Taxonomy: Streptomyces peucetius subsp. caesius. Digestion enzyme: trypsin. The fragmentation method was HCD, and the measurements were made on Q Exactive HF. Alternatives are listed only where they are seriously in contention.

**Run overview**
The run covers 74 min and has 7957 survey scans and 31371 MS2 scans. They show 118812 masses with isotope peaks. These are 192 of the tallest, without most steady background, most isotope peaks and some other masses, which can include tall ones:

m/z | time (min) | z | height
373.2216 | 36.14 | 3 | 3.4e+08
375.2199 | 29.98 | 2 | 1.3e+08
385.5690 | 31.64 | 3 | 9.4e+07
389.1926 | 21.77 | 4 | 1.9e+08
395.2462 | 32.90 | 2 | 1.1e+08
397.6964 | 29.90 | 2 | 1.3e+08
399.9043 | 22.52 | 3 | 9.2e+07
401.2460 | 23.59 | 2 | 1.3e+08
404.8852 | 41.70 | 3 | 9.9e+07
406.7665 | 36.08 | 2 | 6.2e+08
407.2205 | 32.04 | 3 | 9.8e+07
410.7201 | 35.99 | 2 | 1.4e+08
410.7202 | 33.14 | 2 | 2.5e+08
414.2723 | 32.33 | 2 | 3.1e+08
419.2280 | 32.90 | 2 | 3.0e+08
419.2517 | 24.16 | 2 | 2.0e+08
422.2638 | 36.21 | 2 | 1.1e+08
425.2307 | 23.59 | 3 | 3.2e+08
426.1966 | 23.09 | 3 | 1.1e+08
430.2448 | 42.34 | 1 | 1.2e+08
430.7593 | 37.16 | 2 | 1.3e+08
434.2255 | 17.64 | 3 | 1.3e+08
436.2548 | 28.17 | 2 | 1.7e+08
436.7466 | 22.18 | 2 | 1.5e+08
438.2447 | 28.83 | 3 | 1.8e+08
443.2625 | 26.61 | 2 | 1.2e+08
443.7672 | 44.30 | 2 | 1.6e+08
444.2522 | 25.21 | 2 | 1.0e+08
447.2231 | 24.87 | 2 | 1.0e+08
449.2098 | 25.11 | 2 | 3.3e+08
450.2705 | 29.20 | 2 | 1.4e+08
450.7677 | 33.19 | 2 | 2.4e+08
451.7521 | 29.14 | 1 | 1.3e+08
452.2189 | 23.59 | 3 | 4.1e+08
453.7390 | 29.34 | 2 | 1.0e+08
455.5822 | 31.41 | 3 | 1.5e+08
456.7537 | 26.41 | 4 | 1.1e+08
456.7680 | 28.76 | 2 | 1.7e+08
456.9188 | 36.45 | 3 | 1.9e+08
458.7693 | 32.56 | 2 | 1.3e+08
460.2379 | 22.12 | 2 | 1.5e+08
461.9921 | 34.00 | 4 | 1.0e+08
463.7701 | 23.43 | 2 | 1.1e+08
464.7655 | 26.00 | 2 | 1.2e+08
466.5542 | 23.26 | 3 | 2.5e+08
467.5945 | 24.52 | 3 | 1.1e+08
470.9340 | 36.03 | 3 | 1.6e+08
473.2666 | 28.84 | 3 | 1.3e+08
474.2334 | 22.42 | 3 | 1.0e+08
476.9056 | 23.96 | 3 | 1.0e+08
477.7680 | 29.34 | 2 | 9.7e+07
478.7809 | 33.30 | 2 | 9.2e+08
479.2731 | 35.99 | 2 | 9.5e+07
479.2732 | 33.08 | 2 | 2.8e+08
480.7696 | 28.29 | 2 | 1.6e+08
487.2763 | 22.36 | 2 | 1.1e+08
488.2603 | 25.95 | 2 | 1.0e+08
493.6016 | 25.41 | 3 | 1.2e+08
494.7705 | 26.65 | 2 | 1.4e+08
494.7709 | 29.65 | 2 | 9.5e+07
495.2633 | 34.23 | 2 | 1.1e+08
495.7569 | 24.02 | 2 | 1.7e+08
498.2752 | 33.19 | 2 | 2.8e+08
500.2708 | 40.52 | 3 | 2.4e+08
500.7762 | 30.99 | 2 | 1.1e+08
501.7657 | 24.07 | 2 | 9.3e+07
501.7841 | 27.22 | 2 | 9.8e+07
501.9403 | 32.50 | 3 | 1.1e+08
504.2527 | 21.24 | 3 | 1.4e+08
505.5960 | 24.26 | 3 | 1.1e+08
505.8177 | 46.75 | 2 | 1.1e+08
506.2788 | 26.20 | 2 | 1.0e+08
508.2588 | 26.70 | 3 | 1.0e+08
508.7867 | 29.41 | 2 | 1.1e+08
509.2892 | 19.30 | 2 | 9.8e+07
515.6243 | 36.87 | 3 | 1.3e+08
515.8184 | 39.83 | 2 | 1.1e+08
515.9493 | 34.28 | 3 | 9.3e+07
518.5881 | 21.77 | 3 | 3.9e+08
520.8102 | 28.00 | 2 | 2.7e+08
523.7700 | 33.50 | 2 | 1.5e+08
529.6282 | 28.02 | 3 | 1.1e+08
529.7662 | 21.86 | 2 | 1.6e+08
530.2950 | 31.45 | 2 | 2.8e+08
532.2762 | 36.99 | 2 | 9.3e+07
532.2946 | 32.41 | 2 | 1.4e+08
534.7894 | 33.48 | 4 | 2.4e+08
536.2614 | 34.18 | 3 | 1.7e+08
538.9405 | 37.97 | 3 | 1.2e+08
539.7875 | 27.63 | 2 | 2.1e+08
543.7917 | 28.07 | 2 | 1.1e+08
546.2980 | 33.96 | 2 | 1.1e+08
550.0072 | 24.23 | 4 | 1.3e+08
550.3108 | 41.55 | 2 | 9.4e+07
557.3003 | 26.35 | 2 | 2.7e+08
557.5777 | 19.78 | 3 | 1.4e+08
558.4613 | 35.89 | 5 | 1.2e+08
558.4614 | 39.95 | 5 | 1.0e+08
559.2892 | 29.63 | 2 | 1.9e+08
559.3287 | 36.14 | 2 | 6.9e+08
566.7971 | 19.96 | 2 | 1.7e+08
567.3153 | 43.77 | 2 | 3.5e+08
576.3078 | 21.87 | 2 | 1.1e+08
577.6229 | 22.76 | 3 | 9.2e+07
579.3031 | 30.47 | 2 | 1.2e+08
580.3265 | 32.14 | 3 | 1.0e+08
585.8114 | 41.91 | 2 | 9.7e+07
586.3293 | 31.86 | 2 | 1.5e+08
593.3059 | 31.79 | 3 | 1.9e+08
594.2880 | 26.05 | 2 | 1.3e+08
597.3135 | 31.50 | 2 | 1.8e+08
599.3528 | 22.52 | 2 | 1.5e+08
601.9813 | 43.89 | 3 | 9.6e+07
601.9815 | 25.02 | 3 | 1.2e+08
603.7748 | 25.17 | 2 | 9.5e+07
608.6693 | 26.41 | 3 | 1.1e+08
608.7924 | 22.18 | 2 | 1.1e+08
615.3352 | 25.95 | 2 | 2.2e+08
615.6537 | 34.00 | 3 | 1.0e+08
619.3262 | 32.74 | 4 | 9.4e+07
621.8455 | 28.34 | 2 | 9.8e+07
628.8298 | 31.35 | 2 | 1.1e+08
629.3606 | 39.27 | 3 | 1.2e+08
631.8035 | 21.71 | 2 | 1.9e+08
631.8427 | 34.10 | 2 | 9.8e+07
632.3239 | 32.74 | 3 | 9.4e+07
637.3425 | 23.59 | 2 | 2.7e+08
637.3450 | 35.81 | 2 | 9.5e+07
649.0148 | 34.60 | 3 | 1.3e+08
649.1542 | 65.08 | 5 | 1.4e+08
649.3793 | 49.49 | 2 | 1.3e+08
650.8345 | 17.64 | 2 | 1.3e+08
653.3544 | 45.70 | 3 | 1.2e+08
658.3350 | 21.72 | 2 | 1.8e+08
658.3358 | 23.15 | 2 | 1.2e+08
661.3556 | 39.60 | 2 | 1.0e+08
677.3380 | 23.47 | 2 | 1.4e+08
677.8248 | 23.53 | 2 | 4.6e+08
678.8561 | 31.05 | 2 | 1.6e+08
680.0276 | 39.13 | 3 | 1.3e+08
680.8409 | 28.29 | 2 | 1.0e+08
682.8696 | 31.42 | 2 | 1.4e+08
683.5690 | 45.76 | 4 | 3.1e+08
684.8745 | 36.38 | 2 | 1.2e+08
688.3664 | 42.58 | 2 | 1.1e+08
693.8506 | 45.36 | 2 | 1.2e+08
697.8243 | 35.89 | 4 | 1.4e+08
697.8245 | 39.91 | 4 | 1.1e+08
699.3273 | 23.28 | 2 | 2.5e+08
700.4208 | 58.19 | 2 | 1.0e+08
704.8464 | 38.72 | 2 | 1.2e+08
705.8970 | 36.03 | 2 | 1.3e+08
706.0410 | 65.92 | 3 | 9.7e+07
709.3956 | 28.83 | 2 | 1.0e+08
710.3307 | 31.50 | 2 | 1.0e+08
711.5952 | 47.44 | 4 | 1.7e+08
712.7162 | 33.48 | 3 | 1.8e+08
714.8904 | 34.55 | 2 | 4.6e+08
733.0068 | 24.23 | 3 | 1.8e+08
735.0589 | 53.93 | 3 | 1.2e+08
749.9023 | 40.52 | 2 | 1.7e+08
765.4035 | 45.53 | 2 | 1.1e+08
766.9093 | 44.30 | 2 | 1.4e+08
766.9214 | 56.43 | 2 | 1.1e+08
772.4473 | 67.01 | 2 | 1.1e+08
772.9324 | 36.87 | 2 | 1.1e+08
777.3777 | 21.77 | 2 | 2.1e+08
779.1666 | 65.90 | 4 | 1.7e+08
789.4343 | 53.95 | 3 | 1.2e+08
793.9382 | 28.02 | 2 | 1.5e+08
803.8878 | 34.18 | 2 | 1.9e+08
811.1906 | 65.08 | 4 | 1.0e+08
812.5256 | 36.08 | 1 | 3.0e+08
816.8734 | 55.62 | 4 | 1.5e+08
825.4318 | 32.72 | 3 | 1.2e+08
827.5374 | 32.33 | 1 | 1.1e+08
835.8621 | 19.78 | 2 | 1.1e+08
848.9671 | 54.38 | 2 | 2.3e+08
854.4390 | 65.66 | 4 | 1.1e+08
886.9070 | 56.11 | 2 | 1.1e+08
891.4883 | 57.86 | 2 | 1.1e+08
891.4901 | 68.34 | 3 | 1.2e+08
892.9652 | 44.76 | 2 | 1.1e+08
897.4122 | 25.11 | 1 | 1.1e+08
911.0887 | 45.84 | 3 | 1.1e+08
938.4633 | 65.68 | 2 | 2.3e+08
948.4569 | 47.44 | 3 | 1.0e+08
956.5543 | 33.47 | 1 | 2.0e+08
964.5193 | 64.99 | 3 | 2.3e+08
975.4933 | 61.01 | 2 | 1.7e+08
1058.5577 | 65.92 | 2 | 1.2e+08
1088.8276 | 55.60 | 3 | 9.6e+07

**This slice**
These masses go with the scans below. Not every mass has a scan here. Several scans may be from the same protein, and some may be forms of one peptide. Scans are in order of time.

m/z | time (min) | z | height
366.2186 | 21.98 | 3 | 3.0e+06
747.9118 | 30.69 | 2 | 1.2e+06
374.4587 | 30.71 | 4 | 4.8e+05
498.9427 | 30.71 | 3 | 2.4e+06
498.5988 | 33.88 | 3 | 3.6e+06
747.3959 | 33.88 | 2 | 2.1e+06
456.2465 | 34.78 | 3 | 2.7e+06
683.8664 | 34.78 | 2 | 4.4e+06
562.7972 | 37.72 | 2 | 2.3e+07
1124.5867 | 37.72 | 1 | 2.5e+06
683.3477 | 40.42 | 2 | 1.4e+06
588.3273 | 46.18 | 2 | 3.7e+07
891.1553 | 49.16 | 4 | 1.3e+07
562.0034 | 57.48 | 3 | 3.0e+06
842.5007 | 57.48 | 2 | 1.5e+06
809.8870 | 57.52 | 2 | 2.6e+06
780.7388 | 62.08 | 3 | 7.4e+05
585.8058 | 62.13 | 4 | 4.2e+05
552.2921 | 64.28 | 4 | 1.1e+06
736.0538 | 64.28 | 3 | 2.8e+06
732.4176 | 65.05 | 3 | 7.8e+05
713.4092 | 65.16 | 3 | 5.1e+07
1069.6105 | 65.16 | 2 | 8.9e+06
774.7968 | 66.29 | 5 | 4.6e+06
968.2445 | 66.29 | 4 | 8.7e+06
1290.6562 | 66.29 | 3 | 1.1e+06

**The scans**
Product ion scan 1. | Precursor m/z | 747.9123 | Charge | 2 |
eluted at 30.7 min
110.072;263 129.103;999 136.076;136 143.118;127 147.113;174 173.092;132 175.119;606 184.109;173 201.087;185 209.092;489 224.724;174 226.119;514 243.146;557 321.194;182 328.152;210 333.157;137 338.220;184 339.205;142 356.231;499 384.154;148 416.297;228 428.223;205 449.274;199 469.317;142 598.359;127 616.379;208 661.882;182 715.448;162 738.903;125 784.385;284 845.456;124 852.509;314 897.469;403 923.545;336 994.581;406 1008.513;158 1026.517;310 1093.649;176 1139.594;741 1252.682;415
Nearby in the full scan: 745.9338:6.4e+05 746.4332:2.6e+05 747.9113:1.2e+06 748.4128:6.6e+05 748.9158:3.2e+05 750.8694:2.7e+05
Fragment assignments: y1 +K (147.113); y4 +SSK (449.274); y7 +GYD (784.385); y8 +I (897.469); y9 +E (1026.517); y10 +L (1139.594); y11 +I (1252.682); b2 +NK (243.146); b3 +I (356.231); b4 +L (469.317); b5 +E (598.359); y1-H2O (129.103); y9-H2O (1008.513); b2-NH3 (226.119); b3-H2O (338.220); b3-NH3 (339.205); parent-H2O^2 (738.903); Y immonium (136.076)
Proposed peptide: NKILEIGYDSSKK
How sure: 99%

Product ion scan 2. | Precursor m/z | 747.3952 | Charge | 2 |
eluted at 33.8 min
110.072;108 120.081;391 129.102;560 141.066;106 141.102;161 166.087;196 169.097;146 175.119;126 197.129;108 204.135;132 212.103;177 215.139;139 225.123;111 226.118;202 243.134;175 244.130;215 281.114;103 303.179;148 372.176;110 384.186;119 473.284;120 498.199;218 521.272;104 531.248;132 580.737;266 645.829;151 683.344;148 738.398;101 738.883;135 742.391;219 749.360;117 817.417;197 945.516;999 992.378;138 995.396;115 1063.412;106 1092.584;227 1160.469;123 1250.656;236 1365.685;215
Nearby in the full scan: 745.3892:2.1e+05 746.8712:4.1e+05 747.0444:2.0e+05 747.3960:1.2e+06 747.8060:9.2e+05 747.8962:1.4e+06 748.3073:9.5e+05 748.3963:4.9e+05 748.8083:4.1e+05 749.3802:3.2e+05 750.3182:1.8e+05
Fragment assignments: y2 +GK (204.135); y8 (945.516); y9 +F (1092.584); y11 +GT (1250.656); y12 +D (1365.685); y12^2 (683.344); b2 +KD (244.130); b11^2 (645.829); y1-H2O (129.102); b2-H2O (226.118); b4-H2O (384.186); parent-NH3^2 (738.883); int PYLRPD (742.391); F immonium (120.081)
Proposed peptide: KDGTFPYLRPDGK
How sure: 90%

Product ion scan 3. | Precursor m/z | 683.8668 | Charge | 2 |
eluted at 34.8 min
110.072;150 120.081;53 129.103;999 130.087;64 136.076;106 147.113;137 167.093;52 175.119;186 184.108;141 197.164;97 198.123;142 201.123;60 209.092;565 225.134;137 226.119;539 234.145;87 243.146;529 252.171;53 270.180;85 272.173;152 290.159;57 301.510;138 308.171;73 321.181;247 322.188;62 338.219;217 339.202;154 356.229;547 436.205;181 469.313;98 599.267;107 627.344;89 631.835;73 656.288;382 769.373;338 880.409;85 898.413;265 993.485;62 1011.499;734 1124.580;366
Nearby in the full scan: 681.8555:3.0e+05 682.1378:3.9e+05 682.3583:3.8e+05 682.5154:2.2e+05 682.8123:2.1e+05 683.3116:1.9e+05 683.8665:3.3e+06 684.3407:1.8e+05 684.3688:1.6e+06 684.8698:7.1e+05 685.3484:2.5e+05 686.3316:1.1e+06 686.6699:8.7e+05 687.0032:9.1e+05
Against scan 1, this peptide measures about 128.09 Da lighter. Recurring here: scan 1's b2, b3, b4 and y1. Shifted by that mass: that scan's y4 to 321.181 (y3 here), y7 to 656.288 (y6 here), y8 to 769.373 (y7 here), y9 to 898.413 (y8 here), y10 to 1011.499 (y9 here).
Fragment assignments: y1 +K (147.113); y2 +S (234.145); y3 +S (321.181); y4 +D (436.205); y5 +Y (599.267); y6 +G (656.288); y7 +I (769.373); y8 +E (898.413); y9 +L (1011.499); y10 +I (1124.580); b2 +NK (243.146); b3 +I (356.229); b4 +L (469.313); y1-H2O (129.103); y1-NH3 (130.087); y8-H2O (880.409); y9-H2O (993.485); b2-H2O (225.134); b2-NH3 (226.119); b3-H2O (338.219); b3-NH3 (339.202); Y immonium (136.076)
Proposed peptide: NKILEIGYDSSK
How sure: 99%

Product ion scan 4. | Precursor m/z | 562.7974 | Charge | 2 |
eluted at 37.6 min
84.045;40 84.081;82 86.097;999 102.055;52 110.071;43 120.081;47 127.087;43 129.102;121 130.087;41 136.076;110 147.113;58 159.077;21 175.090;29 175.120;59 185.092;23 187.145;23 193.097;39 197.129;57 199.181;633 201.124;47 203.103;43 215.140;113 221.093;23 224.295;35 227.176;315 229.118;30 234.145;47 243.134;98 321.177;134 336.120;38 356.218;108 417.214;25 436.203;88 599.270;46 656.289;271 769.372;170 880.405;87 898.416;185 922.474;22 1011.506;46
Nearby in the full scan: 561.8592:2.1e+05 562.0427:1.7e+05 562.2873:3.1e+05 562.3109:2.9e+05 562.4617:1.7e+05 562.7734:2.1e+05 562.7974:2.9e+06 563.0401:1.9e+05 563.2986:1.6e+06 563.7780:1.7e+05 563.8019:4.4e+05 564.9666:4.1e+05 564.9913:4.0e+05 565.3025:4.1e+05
Against scan 3, this peptide measures about 242.14 Da lighter. Shared peaks include that scan's y2, y3, y4, y5, y6, y7, y8 and y9. Moved by the same mass: that scan's b4 to 227.176 (b2 here).
Fragment assignments: y1 +K (147.113); y2 +S (234.145); y3 +S (321.177); y4 +D (436.203); y5 +Y (599.270); y6 +G (656.289); y7 +I (769.372); y8 +E (898.416); y9 +L (1011.506); b2 +IL (227.176); b3 +E (356.218); y1-H2O (129.102); y1-NH3 (130.087); y8-H2O (880.405); a2 (199.181); int GY-CO (193.097); int LE-CO (215.140); int GY (221.093); int LE (243.134); int GYD (336.120); E-H2O immonium (84.045); K-NH3 immonium (84.081); L/I immonium (86.097); E immonium (102.055); Y immonium (136.076)
Proposed peptide: ILEIGYDSSK
How sure: 99%

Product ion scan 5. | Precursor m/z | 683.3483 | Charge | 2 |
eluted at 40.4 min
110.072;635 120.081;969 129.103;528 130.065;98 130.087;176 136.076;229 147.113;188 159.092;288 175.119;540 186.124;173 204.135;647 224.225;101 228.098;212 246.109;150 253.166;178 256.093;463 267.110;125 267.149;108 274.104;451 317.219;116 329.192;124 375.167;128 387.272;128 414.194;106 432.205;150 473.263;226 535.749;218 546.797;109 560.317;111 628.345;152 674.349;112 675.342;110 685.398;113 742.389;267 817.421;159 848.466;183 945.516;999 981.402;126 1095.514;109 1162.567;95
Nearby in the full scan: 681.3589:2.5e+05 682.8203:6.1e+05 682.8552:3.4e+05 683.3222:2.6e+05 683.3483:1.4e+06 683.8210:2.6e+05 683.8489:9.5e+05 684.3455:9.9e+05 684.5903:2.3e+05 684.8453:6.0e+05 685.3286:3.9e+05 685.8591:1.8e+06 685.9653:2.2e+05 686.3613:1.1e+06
Fragment assignments: y1 +K (147.113); y2 +G (204.135); y6 (685.398); y7 +Y (848.466); y8 +P (945.516); y8^2 (473.263); y9^2 +F (546.797); b3 +DGT (274.104); b10 (1162.567); y1-H2O (129.103); y1-NH3 (130.087); y2-H2O (186.124); b3-H2O (256.093); a3 (246.109); int PYLRPD (742.389); F immonium (120.081); Y immonium (136.076)
Proposed peptide: DGTFPYLRPDGK
How sure: 99%

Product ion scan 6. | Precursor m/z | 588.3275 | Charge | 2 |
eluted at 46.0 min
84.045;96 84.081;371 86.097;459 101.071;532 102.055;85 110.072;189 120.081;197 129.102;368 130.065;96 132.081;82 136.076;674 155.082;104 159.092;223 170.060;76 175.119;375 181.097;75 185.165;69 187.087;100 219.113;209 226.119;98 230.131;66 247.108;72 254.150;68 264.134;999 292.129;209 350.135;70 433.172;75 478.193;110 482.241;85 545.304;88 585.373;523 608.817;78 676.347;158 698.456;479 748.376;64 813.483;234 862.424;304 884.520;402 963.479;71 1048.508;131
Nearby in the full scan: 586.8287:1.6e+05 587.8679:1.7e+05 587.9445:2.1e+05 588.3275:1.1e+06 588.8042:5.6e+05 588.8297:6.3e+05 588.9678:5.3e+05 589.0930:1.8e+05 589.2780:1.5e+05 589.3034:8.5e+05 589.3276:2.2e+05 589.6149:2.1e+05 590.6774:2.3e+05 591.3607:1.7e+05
Fragment assignments: y1 +R (175.119); y5 (585.373); y6 +I (698.456); y7 +D (813.483); y8 +A (884.520); b2 +(+57.02)-AY (292.129); b4 +AD (478.193); a1 (101.071); a2 (264.134); int YAD (350.135); L/I immonium (86.097); Y immonium (136.076)
Proposed peptide: (+57.02)-AYADIPTLVR
How sure: 60%

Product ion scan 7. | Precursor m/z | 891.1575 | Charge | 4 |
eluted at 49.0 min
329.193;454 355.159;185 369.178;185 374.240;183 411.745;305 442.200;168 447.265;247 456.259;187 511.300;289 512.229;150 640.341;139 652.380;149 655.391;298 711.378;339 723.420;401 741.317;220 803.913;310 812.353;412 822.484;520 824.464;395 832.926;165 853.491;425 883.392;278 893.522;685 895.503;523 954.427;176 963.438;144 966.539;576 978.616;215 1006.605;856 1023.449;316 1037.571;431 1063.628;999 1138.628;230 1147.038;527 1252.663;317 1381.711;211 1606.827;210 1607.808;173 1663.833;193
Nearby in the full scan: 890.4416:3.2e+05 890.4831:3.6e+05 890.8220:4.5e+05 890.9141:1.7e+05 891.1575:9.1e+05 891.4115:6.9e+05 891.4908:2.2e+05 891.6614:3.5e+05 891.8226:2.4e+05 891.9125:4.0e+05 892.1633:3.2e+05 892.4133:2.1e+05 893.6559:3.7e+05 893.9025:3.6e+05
Fragment assignments: y3 +PGR (329.193); y6 +PTK (655.391); y8 +PT (853.491); y20^2 (1147.038); b8 (741.317); b9 +A (812.353); b10 +A (883.392); b10^2 (442.200); b11 +A (954.427); b12-H2O (1023.449); b12-H2O^2 (512.229); int PGVD (369.178)
Proposed peptide: STHAGSEAAAASVEPGVDYFC(+57.02)TGPC(+57.02)WPTPTKPGR
How sure: 60%
Likely also present: RIGEPVAVALGPGAENTAAALAEHGAVK (3+, m/z 890.49): y4 (374.240); b4 (456.259); y5 (511.300); y6 (640.341); b6 (652.380); y7 (711.378); b7 (723.420); b8 (822.484); y8 (824.464); b9 (893.522); y9 (895.503); y10 (966.539); b10 (1006.605); y11 (1037.571); b11 (1063.628); y12 (1138.628); y13 (1252.663); y14 (1381.711); y17 (1606.827); y18 (1663.833)

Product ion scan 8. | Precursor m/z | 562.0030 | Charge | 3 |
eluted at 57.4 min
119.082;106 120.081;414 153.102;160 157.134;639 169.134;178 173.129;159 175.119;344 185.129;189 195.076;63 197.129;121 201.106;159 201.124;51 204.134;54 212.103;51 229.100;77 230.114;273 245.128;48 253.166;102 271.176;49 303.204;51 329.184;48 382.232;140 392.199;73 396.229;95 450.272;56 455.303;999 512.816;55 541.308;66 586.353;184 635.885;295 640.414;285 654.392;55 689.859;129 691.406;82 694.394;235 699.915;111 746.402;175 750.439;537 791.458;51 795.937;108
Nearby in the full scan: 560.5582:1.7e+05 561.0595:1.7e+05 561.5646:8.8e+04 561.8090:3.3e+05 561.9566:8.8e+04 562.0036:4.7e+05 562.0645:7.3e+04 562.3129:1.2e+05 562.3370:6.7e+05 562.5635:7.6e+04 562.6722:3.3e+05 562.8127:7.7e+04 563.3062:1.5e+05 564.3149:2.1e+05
Fragment assignments: y1 +R (175.119); y6 (640.414); y8^2 +LR (455.303); y9^2 +D (512.816); y10^2 +F (586.353); y11^2 +V (635.885); y12^2 +Q (699.915); y13^2 +T (750.439); b2 +AI (185.129); y2-NH3 (271.176); y12-NH3^2 (691.406); a2 (157.134); int TQ-H2O (212.103); int TQ (230.114); int TQV (329.184); F immonium (120.081)
Proposed peptide: AITQVFDLRPAAIIR
How sure: 99%

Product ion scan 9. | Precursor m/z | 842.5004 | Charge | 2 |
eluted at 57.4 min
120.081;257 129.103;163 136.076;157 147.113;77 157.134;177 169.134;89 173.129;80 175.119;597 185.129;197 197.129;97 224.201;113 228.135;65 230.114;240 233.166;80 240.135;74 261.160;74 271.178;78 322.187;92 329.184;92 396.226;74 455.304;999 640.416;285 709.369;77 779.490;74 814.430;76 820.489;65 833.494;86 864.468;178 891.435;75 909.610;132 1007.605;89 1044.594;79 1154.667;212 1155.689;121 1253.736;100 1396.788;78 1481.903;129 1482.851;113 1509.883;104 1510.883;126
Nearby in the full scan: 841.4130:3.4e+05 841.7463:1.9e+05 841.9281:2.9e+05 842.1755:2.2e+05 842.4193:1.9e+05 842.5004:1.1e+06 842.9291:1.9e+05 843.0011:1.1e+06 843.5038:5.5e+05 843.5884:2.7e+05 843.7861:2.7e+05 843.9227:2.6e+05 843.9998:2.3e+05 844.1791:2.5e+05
The same neutral mass as scan 8, in a different charge state and at about the same time. Shared peaks include that scan's b2, y1, y6 and y8^2.
Fragment assignments: y1 +R (175.119); y6 (640.416); y8 +LR (909.610); y8^2 (455.304); b2 +AI (185.129); b9 (1044.594); b13 (1396.788); b14 +I (1509.883); y2-NH3 (271.178); y7-NH3 (779.490); y9-NH3 (1007.605); y10-NH3 (1154.667); y11-NH3 (1253.736); y13-NH3 (1482.851); b4-H2O (396.226); a2 (157.134); parent-H2O^2 (833.494); int QV (228.135); int TQ (230.114); int PAA (240.135); int TQV (329.184); F immonium (120.081); b14 13C (1510.883)
Proposed peptide: AITQVFDLRPAAIIR
How sure: 90%

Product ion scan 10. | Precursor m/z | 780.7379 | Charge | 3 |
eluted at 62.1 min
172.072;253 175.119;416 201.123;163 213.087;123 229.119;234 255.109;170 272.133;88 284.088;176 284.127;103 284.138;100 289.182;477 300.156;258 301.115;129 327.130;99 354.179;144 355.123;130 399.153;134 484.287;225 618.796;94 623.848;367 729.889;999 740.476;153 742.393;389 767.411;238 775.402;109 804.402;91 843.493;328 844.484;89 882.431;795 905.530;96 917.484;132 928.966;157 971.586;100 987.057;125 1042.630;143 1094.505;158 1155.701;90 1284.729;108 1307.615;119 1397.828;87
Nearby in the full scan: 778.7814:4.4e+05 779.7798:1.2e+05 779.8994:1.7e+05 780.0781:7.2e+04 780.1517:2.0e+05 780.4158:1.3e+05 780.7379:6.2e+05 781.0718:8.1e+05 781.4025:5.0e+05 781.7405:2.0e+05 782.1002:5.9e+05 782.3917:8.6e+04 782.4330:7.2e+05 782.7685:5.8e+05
Fragment assignments: y1 +R (175.119); y4^2 +VFR (289.182); y11^2 (623.848); y13^2 +PD (729.889); y17^2 (928.966); y20^3 +RVL (742.393); b2 +DR (272.133); b4 +VL (484.287); b7 +PGE (767.411); b8 +D (882.431); b10 +PD (1094.505); b12^2 +AA (618.796); b13 +A (1307.615); y6-NH3 (804.402); y7-NH3 (917.484); b2-NH3 (255.109); b3-NH3 (354.179); int DP (213.087); int PGED (399.153)
Proposed peptide: DRVLPGEDPDAAAVLEDVFRR
How sure: 90%

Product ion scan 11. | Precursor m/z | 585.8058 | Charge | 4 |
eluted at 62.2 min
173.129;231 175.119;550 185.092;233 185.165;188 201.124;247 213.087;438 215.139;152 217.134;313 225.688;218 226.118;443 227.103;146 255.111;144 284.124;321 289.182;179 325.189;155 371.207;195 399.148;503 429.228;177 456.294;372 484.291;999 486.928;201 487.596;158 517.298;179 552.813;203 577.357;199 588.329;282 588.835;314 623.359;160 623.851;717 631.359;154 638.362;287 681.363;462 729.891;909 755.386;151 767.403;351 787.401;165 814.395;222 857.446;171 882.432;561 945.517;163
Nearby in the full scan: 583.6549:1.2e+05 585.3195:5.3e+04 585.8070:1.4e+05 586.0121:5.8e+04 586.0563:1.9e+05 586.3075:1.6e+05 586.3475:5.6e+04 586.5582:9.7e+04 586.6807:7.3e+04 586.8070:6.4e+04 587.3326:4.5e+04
Same neutral mass as scan 10, at another charge and at about the same time. Shared peaks include that scan's b4, b7, b8, y1, y4^2, y11^2 and y13^2.
Fragment assignments: y1 +R (175.119); y4 +VFR (577.357); y4^2 (289.182); y8^2 (517.298); y9^2 +A (552.813); y10^2 +A (588.329); y11^2 +A (623.851); y12^2 +D (681.363); y13^2 +P (729.891); y13^3 (486.928); y14^2 +D (787.401); b3 +DRV (371.207); b4 +L (484.291); b6 +PG (638.362); b7 +E (767.403); b8 +D (882.432); b2-NH3 (255.111); a4 (456.294); int DP-CO (185.092); int DP (213.087); int PGE (284.124); int PGED (399.148); y10^2 13C (588.835)
Proposed peptide: DRVLPGEDPDAAAVLEDVFRR
How sure: 99%

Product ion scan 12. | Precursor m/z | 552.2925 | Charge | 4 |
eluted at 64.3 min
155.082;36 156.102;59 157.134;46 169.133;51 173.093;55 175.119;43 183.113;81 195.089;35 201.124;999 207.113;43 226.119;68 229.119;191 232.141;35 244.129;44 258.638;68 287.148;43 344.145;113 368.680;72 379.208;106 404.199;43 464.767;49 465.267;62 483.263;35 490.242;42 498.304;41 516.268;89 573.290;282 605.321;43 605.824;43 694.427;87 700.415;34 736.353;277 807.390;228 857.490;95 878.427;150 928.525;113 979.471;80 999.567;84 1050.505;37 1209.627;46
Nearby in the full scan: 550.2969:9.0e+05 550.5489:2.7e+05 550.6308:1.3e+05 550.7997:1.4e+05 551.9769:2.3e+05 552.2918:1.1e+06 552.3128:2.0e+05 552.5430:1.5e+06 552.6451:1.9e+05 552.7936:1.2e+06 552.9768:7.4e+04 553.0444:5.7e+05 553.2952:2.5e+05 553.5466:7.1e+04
Fragment assignments: y1 +R (175.119); y2 +G (232.141); y3 +F (379.208); y4 +H (516.268); y4^2 (258.638); y5 +G (573.290); y5^2 (287.148); y6 +Y (736.353); y6^2 (368.680); y7 +A (807.390); y7^2 (404.199); y8 +A (878.427); y9 +T (979.471); y9^2 (490.242); y10 +A (1050.505); b2 +DL (229.119); b3 +D (344.145); b11-NH3^2 (605.824); a2 (201.124); int AT-H2O (155.082); int AT (173.093); int GH (195.089); int AAT-H2O (226.119); int AAT (244.129); int DLLR (498.304)
Proposed peptide: DLDLLRPVYAATAAYGHFGR
How sure: 99%

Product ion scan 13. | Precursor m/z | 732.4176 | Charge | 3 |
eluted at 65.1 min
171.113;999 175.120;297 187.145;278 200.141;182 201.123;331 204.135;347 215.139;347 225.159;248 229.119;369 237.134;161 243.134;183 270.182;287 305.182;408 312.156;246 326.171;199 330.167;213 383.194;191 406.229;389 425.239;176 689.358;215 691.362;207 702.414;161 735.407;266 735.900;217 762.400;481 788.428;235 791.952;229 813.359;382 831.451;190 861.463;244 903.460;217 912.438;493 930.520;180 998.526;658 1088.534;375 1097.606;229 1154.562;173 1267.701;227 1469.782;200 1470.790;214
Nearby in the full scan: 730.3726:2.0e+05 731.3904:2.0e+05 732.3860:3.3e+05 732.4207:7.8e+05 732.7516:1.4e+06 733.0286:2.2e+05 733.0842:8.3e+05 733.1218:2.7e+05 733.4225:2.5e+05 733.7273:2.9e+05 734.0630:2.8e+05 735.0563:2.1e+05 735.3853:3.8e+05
Fragment assignments: nothing assigned
Proposed peptide: no confident match

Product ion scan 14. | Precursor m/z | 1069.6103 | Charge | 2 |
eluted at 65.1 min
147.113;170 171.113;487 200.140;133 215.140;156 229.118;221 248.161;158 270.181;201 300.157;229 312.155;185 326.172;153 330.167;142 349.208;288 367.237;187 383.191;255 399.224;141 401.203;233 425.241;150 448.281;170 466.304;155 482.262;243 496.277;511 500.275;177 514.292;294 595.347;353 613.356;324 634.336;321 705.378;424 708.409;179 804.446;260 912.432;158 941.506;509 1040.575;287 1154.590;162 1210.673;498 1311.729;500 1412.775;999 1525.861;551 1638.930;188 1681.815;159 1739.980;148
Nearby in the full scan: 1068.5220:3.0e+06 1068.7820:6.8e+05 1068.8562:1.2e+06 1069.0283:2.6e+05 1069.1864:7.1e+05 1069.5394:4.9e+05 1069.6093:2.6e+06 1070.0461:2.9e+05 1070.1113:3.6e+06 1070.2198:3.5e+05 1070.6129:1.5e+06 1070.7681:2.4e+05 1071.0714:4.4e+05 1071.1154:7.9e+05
Fragment assignments: y1 +K (147.113); y2 +T (248.161); y3 +T (349.208); y4 +V (448.281); y6 +GE (634.336); y7 +A (705.378); y8 +V (804.446); y9 +H (941.506); y10 +V (1040.575); y12 +GL (1210.673); y13 +T (1311.729); y14 +T (1412.775); y15 +I (1525.861); y16 +L (1638.930); y17 +T (1739.980); b2 +VA (171.113); b3 +V (270.181); b4 +E (399.224); b5 +T (500.275); b6 +L (613.356); b5-H2O (482.262); b6-H2O (595.347); int TL (215.140); int VE (229.118); int AVE (300.157); int VET-H2O (312.155); int VET (330.167); int AVET (401.203)
Proposed peptide: VAVETLITTGLVHVAGEVTTK
How sure: 99%

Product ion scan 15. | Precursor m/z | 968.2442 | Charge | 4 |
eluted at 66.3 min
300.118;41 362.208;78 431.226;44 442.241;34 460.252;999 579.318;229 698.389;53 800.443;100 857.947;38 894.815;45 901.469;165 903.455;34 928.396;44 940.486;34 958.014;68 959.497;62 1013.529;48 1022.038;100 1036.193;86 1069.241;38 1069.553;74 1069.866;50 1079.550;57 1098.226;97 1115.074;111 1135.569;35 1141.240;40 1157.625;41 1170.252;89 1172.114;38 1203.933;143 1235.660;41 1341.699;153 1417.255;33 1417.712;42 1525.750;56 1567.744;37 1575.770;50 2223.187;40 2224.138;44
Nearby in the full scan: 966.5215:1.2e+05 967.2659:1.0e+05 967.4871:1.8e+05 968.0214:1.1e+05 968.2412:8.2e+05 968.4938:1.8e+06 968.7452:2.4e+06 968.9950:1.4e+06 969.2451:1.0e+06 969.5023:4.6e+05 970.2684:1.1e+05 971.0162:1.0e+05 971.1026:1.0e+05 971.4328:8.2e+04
Fragment assignments: y4 (460.252); y10 (1157.625); y10^2 (579.318); y14^2 (800.443); y15^2 +D (857.947); y16^2 +S (901.469); y17^2 +I (958.014); y18^2 +Q (1022.038); y19^2 +D (1079.550); y20^2 +A (1115.074); y22^2 +KI (1235.660); y24^2 +PD (1341.699); y25^3 +H (940.486); y26^3 +G (959.497); y28^3 +TE (1036.193); y30^3 +SV (1098.226); y31^3 +E (1141.240); y32^3 +S (1170.252); y33^3 +T (1203.933); b3 +LFT (362.208); y4-H2O (442.241); y18-NH3^2 (1013.529); b4-H2O (431.226)
Proposed peptide: LFTSESVTEGHPDKIADQISDTILDALLREDPTSR
How sure: 99%

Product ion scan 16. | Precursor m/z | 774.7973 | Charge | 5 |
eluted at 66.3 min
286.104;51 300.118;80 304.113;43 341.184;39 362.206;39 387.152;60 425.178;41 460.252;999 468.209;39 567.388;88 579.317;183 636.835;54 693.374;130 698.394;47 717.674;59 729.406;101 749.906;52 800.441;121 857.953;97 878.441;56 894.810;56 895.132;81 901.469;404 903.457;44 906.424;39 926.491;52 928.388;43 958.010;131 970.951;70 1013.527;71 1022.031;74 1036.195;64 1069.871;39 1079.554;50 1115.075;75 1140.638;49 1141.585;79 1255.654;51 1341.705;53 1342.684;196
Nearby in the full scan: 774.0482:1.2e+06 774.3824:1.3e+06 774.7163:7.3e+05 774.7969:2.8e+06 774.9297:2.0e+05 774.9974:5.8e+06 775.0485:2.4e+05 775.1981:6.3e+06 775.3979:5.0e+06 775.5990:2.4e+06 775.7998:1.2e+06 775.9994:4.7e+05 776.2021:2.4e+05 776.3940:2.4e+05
Same neutral mass as scan 15, in a different charge state and at about the same time. Recurring here: scan 15's y15^2, y16^2, y17^2, y18^2, y19^2, y20^2, y24^2 and y28^3.
Fragment assignments: y4 (460.252); y10^2 (579.317); y11^2 +D (636.835); y12^2 +L (693.374); y13^2 +I (749.906); y14^2 +T (800.441); y15^2 +D (857.953); y16^2 +S (901.469); y17^2 +I (958.010); y18^2 +Q (1022.031); y19^2 +D (1079.554); y20^2 +A (1115.075); y24^2 (1341.705); y24^3 (894.810); y28^3 (1036.195); b3 +LFT (362.206); y18-NH3^2 (1013.527); int SES-H2O (286.104); int SES (304.113); int PDK (341.184); int TEGH (425.178)
Proposed peptide: LFTSESVTEGHPDKIADQISDTILDALLREDPTSR
How sure: 90%

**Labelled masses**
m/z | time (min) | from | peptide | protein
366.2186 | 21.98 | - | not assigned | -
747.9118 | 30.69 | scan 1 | NKILEIGYDSSKK | samII
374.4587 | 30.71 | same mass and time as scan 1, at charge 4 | NKILEIGYDSSKK | samII
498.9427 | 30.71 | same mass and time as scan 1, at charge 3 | NKILEIGYDSSKK | samII
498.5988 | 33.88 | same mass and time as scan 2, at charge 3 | KDGTFPYLRPDGK | a variant or close relative of samII
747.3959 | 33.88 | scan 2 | KDGTFPYLRPDGK | a variant or close relative of samII
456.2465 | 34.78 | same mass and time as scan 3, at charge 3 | NKILEIGYDSSK | samII
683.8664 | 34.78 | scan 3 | NKILEIGYDSSK | samII
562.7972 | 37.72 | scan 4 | ILEIGYDSSK | samII
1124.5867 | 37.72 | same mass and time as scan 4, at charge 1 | ILEIGYDSSK | samII
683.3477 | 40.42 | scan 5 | DGTFPYLRPDGK | a variant or close relative of samII
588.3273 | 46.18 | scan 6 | (+57.02)-AYADIPTLVR (uncertain) | samII, if the peptide is right
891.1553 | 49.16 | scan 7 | STHAGSEAAAASVEPGVDYFC(+57.02)TGPC(+57.02)WPTPTKPGR (uncertain) | -
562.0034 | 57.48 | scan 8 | AITQVFDLRPAAIIR | a variant or close relative of samII
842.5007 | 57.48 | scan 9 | AITQVFDLRPAAIIR | a variant or close relative of samII
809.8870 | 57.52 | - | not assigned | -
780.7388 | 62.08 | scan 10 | DRVLPGEDPDAAAVLEDVFRR | -
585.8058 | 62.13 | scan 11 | DRVLPGEDPDAAAVLEDVFRR | -
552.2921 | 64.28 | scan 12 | DLDLLRPVYAATAAYGHFGR | a variant or close relative of samII
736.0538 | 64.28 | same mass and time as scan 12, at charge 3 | DLDLLRPVYAATAAYGHFGR | a variant or close relative of samII
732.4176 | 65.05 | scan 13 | not assigned | -
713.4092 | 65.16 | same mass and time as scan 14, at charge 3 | VAVETLITTGLVHVAGEVTTK | samII
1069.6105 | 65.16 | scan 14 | VAVETLITTGLVHVAGEVTTK | samII
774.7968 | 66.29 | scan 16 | LFTSESVTEGHPDKIADQISDTILDALLREDPTSR | samII
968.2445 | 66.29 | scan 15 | LFTSESVTEGHPDKIADQISDTILDALLREDPTSR | samII
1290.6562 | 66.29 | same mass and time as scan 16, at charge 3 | LFTSESVTEGHPDKIADQISDTILDALLREDPTSR | samII

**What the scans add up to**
- Scans 1, 2, 3, 4, 5, 8, 9, 12, 14, 15 and 16: 9 peptides of S-adenosylmethionine synthase (samII, Q05H71) or of its close relatives. Scan 6 may belong here too.